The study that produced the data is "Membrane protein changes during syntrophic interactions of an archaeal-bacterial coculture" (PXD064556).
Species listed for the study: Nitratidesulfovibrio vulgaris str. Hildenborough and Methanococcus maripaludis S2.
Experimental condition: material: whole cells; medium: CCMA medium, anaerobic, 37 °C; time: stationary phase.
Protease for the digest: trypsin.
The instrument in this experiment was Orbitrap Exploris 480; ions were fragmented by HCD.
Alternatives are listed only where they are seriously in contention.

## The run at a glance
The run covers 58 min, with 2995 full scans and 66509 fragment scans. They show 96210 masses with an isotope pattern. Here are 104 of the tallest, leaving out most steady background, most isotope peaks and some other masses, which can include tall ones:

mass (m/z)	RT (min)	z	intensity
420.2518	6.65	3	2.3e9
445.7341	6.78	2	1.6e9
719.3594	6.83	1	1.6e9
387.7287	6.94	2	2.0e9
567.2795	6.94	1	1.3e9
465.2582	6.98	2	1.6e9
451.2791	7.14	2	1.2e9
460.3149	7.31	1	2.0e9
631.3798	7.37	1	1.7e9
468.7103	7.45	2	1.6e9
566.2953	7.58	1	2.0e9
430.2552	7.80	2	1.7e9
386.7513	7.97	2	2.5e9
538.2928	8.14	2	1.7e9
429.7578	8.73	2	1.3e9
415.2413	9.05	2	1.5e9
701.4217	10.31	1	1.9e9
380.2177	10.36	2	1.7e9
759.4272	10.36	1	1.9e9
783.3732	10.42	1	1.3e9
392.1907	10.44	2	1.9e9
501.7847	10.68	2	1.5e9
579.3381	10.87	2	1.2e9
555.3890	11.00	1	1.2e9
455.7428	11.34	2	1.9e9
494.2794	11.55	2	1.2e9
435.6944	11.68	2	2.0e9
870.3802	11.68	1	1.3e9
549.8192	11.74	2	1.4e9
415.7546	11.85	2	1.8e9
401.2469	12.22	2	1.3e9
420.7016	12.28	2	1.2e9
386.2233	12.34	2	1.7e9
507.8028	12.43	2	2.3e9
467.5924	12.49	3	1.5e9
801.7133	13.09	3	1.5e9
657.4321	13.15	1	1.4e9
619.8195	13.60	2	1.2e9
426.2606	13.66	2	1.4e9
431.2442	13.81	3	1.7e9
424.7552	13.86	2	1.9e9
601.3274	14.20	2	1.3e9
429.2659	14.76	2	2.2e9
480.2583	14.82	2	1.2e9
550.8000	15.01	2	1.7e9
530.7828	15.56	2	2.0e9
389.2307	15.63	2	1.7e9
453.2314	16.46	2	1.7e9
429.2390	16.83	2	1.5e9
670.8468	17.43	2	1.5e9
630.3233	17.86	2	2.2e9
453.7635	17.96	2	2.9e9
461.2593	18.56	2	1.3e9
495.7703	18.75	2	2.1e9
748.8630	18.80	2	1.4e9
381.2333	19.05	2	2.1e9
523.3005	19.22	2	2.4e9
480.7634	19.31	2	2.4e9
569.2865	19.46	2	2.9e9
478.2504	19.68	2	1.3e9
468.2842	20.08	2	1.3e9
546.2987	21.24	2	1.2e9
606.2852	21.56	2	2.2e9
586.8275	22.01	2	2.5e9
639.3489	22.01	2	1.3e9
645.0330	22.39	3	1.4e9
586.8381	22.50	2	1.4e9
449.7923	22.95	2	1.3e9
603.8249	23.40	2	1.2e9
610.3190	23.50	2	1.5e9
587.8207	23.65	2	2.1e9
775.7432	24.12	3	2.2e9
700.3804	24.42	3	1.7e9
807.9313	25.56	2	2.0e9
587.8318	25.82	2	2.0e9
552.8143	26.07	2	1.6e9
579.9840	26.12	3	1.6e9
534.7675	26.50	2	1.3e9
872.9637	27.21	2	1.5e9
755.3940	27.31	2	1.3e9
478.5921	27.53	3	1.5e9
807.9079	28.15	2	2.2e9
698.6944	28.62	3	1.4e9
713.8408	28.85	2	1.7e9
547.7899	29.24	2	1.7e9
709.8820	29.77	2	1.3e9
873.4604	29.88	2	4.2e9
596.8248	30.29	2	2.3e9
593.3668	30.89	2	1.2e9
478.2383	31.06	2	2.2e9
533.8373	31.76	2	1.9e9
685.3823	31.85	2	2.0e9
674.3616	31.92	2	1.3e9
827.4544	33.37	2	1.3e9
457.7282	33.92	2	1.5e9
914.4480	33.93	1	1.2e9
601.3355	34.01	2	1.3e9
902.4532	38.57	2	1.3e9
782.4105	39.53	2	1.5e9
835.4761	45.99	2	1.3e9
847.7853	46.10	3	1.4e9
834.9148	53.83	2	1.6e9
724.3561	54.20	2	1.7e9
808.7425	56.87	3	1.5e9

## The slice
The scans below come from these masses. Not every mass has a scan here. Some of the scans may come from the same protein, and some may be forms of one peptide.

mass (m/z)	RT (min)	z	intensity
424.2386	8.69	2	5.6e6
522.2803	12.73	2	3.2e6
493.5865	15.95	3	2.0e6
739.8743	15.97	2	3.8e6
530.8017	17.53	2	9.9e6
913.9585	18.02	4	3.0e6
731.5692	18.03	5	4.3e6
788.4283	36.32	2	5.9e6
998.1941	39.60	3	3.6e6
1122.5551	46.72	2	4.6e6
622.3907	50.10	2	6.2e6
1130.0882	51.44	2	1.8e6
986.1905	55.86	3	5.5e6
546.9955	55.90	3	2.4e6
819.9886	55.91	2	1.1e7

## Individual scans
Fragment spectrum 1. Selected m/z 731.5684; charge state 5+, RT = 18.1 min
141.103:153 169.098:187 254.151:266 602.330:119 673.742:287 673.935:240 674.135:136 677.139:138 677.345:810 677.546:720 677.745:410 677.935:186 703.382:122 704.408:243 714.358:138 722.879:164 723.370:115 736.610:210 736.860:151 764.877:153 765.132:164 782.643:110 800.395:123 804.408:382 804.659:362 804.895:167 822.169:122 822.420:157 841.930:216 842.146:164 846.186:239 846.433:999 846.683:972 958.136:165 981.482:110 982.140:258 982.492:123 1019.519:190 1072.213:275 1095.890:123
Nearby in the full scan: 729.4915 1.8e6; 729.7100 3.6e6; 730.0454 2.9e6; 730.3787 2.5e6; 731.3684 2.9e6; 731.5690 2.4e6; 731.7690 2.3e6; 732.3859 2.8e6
Best match: GTIPASALADSAAEPAPERRPDQPESTPHTTASPAR selected as M+1
Estimated probability: 0.50
Ions assigned: 602.33 [y6], 703.38 [y7], 981.48 [y28+++], 677.14 [y33^5], 800.40 [b24+++], 822.42 [y8-H2O], 254.15 [b3-H2O], 677.35 [y33^5 isotope], 677.55 [y33^5 2nd isotope], 677.75 [y33^5 3rd isotope]

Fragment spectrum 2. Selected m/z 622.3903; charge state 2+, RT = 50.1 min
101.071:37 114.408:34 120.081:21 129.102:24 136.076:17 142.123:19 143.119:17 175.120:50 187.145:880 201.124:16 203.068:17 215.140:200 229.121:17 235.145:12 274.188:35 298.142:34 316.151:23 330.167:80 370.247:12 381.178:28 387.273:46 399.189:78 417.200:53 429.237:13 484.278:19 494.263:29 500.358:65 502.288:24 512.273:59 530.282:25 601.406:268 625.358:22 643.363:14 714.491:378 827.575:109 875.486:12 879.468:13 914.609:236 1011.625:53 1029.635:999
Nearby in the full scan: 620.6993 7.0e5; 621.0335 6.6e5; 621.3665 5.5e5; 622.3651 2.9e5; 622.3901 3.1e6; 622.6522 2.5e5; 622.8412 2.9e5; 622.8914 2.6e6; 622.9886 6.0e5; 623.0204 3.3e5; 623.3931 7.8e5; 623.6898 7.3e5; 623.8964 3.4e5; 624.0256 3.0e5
Best match: TIDSLLTLLVR
Estimated probability: 0.99
Ions assigned: 175.12 [y1], 274.19 [y2], 387.27 [y3], 500.36 [y4], 601.41 [y5], 714.49 [y6], 827.58 [y7], 914.61 [y8], 1029.64 [y9], 215.14 [b2], 330.17 [b3], 417.20 [b4], 530.28 [b5], 643.36 [b6], 370.25 [y3-NH3], 1011.63 [y9-H2O], 399.19 [b4-H2O], 512.27 [b5-H2O], 625.36 [b6-H2O], 187.15 [a2], 502.29 [a5], 201.12 [internal SL], 203.07 [internal DS], 229.12 [internal ID], 298.14 [internal IDS-H2O], 316.15 [internal IDS], 429.24 [internal IDSL]

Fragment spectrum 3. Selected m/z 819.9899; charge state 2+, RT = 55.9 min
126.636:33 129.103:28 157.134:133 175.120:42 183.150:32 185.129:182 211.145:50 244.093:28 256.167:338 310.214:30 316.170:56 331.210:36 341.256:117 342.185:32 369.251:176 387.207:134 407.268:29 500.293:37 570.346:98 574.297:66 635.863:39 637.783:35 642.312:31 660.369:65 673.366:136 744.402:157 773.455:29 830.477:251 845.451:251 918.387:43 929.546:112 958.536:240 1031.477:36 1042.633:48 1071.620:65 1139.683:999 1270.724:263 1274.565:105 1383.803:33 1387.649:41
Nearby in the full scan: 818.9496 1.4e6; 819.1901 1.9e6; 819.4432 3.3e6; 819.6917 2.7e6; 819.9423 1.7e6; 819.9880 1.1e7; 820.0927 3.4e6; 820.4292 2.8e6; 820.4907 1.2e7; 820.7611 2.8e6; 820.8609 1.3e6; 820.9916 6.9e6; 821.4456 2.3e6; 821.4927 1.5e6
Best match: ALAIMPLVGIAETLAR
Estimated probability: 0.99
Ions assigned: 175.12 [y1], 660.37 [y6], 773.46 [y7], 830.48 [y8], 929.55 [y9], 1042.63 [y10], 1139.68 [y11], 570.35 [y11++], 1270.72 [y12], 635.86 [y12++], 1383.80 [y13], 185.13 [b2], 256.17 [b3], 369.25 [b4], 500.29 [b5], 157.13 [a2], 341.26 [a4], 183.15 [internal PL-CO], 211.15 [internal PL], 310.21 [internal PLV], 316.17 [internal AIM], 342.19 [internal IMP]
Another precursor seems to contribute: ALEGGDVEM[Oxidation]LQDLILTAVNEGVR, 3+, precursor 820.09. Ions: 331.21 [y3], 574.30 [y5], 642.31 [b7], 673.37 [y6], 744.40 [y7], 845.45 [y8], 918.39 [b9], 958.54 [y9], 1031.48 [b10], 1071.62 [y10], 1274.57 [b12], 1387.65 [b13]

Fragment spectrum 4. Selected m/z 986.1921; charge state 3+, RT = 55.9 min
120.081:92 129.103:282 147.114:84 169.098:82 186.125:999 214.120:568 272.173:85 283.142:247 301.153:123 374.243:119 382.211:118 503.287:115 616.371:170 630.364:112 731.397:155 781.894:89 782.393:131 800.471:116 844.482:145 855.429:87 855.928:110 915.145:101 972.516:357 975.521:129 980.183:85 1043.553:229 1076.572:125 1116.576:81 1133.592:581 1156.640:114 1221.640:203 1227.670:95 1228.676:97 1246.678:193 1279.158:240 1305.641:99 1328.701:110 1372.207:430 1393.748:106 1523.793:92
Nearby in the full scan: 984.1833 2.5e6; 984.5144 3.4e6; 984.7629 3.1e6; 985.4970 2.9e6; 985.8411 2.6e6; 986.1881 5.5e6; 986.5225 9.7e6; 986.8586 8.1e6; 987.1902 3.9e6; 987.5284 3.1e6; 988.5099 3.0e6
Best match: GGDSALFDAVLRDGELLAIAGDGISGTLPR
Estimated probability: 0.90
Ions assigned: 272.17 [y2], 630.36 [y6], 800.47 [y8], 972.52 [y10], 1043.55 [y11], 1156.64 [y12], 1227.67 [y13], 1228.68 [y24++], 980.18 [parent-H2O+++], 120.08 [F immonium]

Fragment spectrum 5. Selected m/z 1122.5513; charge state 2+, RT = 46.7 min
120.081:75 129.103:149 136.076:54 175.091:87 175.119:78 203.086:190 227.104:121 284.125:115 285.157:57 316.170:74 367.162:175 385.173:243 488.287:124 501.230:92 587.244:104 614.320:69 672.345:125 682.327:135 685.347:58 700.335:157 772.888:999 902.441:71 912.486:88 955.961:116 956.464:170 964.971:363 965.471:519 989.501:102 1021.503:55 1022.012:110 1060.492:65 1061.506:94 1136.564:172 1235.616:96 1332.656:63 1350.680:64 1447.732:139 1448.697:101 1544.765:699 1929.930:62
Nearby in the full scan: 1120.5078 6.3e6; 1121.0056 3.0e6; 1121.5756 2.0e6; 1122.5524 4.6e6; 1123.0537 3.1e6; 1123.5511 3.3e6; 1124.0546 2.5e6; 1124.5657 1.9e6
Best match: AMLPEGTPPDVFSEAVDELAR
Estimated probability: 0.99
Ions assigned: 175.12 [y1], 488.29 [y4], 902.44 [y8], 989.50 [y9], 1136.56 [y10], 1235.62 [y11], 1350.68 [y12], 1447.73 [y13], 1544.77 [y14], 772.89 [y14++], 964.97 [y18++], 1021.50 [y19++], 203.09 [b2], 316.17 [b3], 700.34 [b7], 685.35 [y6-NH3], 1332.66 [y12-H2O], 955.96 [y18-H2O++], 956.46 [y18-NH3++], 682.33 [b7-H2O], 175.09 [a2], 672.35 [a7], 227.10 [internal PE], 284.13 [internal PEG], 385.17 [internal PEGT], 120.08 [F immonium], 965.47 [y18++ isotope], 1022.01 [y19++ isotope]

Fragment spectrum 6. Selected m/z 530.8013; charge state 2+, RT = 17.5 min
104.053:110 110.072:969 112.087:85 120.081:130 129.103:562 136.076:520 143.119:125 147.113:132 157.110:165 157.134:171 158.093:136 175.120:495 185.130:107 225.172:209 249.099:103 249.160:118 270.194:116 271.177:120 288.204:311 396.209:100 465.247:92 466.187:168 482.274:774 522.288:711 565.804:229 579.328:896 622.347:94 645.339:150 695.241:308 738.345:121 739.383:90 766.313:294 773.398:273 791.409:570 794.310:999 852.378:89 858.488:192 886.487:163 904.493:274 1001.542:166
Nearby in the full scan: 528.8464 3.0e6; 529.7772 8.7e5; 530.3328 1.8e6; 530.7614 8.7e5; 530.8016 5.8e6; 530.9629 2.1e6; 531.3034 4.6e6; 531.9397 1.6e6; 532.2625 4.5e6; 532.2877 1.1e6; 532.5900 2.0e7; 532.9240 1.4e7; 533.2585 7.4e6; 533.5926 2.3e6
Best match: RLPDYQLR
Estimated probability: 0.99
Ions assigned: 175.12 [y1], 288.20 [y2], 579.33 [y4], 791.41 [y6], 396.21 [y6++], 904.49 [y7], 270.19 [b2], 482.27 [b4], 645.34 [b5], 773.40 [b6], 886.49 [b7], 157.11 [y1-H2O], 158.09 [y1-NH3], 271.18 [y2-NH3], 465.25 [b4-NH3], 858.49 [a7], 522.29 [parent-NH3++], 112.09 [R-NH3 immonium], 136.08 [Y immonium]

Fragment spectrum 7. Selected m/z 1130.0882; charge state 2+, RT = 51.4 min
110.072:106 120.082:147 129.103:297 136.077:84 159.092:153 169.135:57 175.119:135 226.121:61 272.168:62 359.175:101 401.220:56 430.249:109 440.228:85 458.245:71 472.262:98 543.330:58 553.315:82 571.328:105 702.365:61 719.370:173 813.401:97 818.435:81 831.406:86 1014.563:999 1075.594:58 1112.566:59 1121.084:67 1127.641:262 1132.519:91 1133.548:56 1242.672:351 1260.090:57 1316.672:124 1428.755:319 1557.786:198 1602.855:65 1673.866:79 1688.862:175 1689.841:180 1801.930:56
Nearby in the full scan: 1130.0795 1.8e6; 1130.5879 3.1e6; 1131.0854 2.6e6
Best match: VATWLMEWDIPVVTENSLR
Estimated probability: 0.99
Ions assigned: 175.12 [y1], 719.37 [y6], 818.44 [y7], 1014.56 [y9], 1127.64 [y10], 1242.67 [y11], 1428.76 [y12], 1557.79 [y13], 1688.86 [y14], 1801.93 [y15], 458.25 [b4], 571.33 [b5], 702.37 [b6], 831.41 [b7], 1132.52 [b9], 440.23 [b4-H2O], 553.32 [b5-H2O], 813.40 [b7-H2O], 430.25 [a4], 543.33 [a5], 1121.08 [parent-H2O++], 359.18 [internal ATW], 401.22 [internal TWL], 159.09 [W immonium]

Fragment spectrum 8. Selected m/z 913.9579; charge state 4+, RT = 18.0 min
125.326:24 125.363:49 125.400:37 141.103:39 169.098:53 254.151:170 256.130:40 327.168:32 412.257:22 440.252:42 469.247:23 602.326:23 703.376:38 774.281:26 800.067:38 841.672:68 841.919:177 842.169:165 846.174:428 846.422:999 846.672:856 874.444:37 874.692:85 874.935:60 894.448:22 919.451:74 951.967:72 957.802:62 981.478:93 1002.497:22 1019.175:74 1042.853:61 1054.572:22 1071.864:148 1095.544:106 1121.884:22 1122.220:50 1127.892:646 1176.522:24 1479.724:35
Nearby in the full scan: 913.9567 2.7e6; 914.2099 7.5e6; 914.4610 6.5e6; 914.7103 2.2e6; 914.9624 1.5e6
Best match: GTIPASALADSAAEPAPERRPDQPESTPHTTASPAR
Estimated probability: 0.90
Ions assigned: 602.33 [y6], 703.38 [y7], 469.25 [y9++], 1479.72 [y14], 1002.50 [y18++], 800.07 [y22+++], 919.45 [y26+++], 957.80 [y27+++], 981.48 [y28+++], 1019.18 [y29+++], 1042.85 [y30+++], 1071.86 [y31+++], 1095.54 [y32+++], 1127.89 [y33+++], 846.17 [y33++++], 874.44 [y34++++], 440.25 [b5], 254.15 [b3-H2O], 894.45 [b19-H2O++], 412.26 [a5], 256.13 [internal PAS], 327.17 [internal PASA], 846.42 [y33++++ isotope], 846.67 [y33++++ 2nd isotope], 874.69 [y34++++ isotope]

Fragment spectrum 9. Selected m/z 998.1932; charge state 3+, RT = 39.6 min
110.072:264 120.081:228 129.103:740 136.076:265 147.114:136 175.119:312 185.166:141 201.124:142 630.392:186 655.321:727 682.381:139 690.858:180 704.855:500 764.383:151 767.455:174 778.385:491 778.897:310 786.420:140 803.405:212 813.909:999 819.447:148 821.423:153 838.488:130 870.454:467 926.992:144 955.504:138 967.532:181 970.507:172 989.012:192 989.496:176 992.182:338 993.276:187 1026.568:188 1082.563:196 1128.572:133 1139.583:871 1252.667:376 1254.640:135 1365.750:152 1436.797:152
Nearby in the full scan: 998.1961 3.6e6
Best match: SRPEIVHFNNDVFALLGDEAHATAVLR selected as M+1
Estimated probability: 0.99
Ions assigned: 175.12 [y1], 630.39 [y6], 767.46 [y7], 838.49 [y8], 967.53 [y9], 1082.56 [y10], 1139.58 [y11], 1252.67 [y12], 1365.75 [y13], 1436.80 [y14], 682.38 [b6], 819.45 [b7], 655.32 [b11++], 704.86 [b12++], 778.39 [b13++], 813.91 [b14++], 870.45 [b15++], 926.99 [b16++], 955.50 [b17++], 992.18 [parent-NH3+++], 110.07 [H immonium], 120.08 [F immonium]

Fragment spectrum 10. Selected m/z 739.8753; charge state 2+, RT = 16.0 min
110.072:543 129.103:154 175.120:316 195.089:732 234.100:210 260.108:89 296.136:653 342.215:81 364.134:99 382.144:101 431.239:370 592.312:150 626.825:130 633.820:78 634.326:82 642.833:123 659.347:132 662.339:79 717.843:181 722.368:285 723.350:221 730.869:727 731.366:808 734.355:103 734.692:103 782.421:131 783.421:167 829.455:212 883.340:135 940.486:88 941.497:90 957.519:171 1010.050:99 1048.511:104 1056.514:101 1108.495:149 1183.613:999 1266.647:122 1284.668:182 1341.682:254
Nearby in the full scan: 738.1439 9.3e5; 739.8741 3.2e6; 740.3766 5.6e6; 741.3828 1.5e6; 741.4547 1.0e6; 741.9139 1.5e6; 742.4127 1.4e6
Best match: HGTPEQGILDAQGR
Estimated probability: 0.99
Ions assigned: 175.12 [y1], 431.24 [y4], 659.35 [y6], 829.46 [y8], 957.52 [y9], 1183.61 [y11], 592.31 [y11++], 1284.67 [y12], 642.83 [y12++], 1341.68 [y13], 195.09 [b2], 296.14 [b3], 1048.51 [b10], 940.49 [y9-NH3], 1266.65 [y12-H2O], 634.33 [y12-NH3++], 662.34 [y13-H2O++], 730.87 [parent-H2O++], 731.37 [parent-NH3++], 110.07 [H immonium], 941.50 [y9-NH3 isotope]

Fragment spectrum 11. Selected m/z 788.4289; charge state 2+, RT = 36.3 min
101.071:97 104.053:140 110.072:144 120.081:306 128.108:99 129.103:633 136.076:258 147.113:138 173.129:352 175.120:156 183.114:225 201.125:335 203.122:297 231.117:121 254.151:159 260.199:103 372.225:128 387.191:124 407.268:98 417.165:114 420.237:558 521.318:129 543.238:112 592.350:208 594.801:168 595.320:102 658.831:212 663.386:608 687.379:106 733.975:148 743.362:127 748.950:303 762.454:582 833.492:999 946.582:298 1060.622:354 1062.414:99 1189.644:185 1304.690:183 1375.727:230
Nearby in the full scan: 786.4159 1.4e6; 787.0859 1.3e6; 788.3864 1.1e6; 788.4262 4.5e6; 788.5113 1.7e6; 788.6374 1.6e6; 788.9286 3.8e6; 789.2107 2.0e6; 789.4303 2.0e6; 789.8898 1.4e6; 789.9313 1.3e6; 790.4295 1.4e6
Best match: VTADENLAVAANFLK
Estimated probability: 0.99
Ions assigned: 147.11 [y1], 260.20 [y2], 407.27 [y3], 592.35 [y5], 663.39 [y6], 762.45 [y7], 833.49 [y8], 946.58 [y9], 1060.62 [y10], 1304.69 [y12], 1375.73 [y13], 201.13 [b2], 387.19 [b4], 743.36 [b7], 129.10 [y1-H2O], 183.11 [b2-H2O], 254.15 [b3-H2O], 173.13 [a2], 417.17 [internal TADE], 120.08 [F immonium]

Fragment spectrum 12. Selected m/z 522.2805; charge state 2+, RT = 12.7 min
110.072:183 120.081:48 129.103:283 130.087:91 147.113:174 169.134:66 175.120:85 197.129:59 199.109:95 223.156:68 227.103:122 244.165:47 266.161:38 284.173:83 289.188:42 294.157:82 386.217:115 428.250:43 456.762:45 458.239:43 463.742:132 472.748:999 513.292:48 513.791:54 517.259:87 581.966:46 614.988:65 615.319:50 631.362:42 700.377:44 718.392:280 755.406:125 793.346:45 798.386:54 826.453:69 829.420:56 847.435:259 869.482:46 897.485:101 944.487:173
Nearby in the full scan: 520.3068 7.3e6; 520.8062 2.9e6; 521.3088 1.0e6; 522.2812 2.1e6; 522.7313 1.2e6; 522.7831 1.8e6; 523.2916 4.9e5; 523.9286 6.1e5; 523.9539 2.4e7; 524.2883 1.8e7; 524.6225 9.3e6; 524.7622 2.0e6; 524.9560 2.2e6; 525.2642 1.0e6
Best match: VPESAYLHK
Estimated probability: 0.99
Ions assigned: 147.11 [y1], 284.17 [y2], 631.36 [y5], 718.39 [y6], 847.44 [y7], 944.49 [y8], 472.75 [y8++], 197.13 [b2], 129.10 [y1-H2O], 130.09 [y1-NH3], 266.16 [y2-H2O], 700.38 [y6-H2O], 829.42 [y7-H2O], 463.74 [y8-H2O++], 169.13 [a2], 199.11 [internal PE-CO], 227.10 [internal PE], 110.07 [H immonium]

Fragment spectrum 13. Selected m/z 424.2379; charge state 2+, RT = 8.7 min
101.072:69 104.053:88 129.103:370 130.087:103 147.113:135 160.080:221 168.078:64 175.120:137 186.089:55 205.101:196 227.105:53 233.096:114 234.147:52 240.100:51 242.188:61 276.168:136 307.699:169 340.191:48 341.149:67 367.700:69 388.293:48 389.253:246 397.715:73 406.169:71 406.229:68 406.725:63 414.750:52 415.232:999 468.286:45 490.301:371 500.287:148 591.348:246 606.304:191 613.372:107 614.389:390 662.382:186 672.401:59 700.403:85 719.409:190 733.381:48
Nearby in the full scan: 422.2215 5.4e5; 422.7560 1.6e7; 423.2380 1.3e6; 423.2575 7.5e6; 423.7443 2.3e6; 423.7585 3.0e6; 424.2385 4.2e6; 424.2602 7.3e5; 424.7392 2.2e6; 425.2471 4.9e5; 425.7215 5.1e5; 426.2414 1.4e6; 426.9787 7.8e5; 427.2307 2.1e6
Best match: QGATTLTR
Estimated probability: 0.99
Ions assigned: 175.12 [y1], 276.17 [y2], 389.25 [y3], 490.30 [y4], 591.35 [y5], 662.38 [y6], 719.41 [y7], 186.09 [b2], 168.08 [b2-H2O], 240.10 [b3-NH3], 341.15 [b4-NH3], 101.07 [a1], 415.23 [parent-H2O++]

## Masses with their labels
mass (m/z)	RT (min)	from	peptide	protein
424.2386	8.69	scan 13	QGATTLTR	DNA 3'-5' helicase (Q72AD5)
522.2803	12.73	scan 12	VPESAYLHK	DNA 3'-5' helicase (Q72AD5)
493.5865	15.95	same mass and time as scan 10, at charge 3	HGTPEQGILDAQGR	DNA 3'-5' helicase (Q72AD5)
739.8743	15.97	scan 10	HGTPEQGILDAQGR	DNA 3'-5' helicase (Q72AD5)
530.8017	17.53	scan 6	RLPDYQLR	DNA 3'-5' helicase (Q72AD5)
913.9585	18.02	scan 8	GTIPASALADSAAEPAPERRPDQPESTPHTTASPAR	DNA 3'-5' helicase (Q72AD5)
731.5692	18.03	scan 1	GTIPASALADSAAEPAPERRPDQPESTPHTTASPAR selected as M+1 (only a guess)	DNA 3'-5' helicase (Q72AD5), if the peptide is right
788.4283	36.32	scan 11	VTADENLAVAANFLK	DNA 3'-5' helicase (Q72AD5)
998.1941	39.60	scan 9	SRPEIVHFNNDVFALLGDEAHATAVLR selected as M+1	DNA 3'-5' helicase (Q72AD5)
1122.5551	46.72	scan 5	AMLPEGTPPDVFSEAVDELAR	DNA 3'-5' helicase (Q72AD5)
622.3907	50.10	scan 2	TIDSLLTLLVR	DNA 3'-5' helicase (Q72AD5)
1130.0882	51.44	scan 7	VATWLMEWDIPVVTENSLR	DNA 3'-5' helicase (Q72AD5)
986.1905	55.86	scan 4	GGDSALFDAVLRDGELLAIAGDGISGTLPR	DNA 3'-5' helicase (Q72AD5)
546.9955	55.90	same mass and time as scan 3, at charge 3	ALAIMPLVGIAETLAR	DNA 3'-5' helicase (Q72AD5)
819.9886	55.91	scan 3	ALAIMPLVGIAETLAR	DNA 3'-5' helicase (Q72AD5)

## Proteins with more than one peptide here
- Scans 2, 3, 4, 5, 6, 7, 8, 9, 10, 11, 12 and 13: 12 peptides of DNA 3'-5' helicase (DVU_2062, Q72AD5, Nitratidesulfovibrio vulgaris). These scans cover residues 115-125, 229-251, 265-273, 316-339, 421-450, 454-501, 575-593, 865-900 and 1056-1069 of its 1152 residues. Scan 1 may belong here too.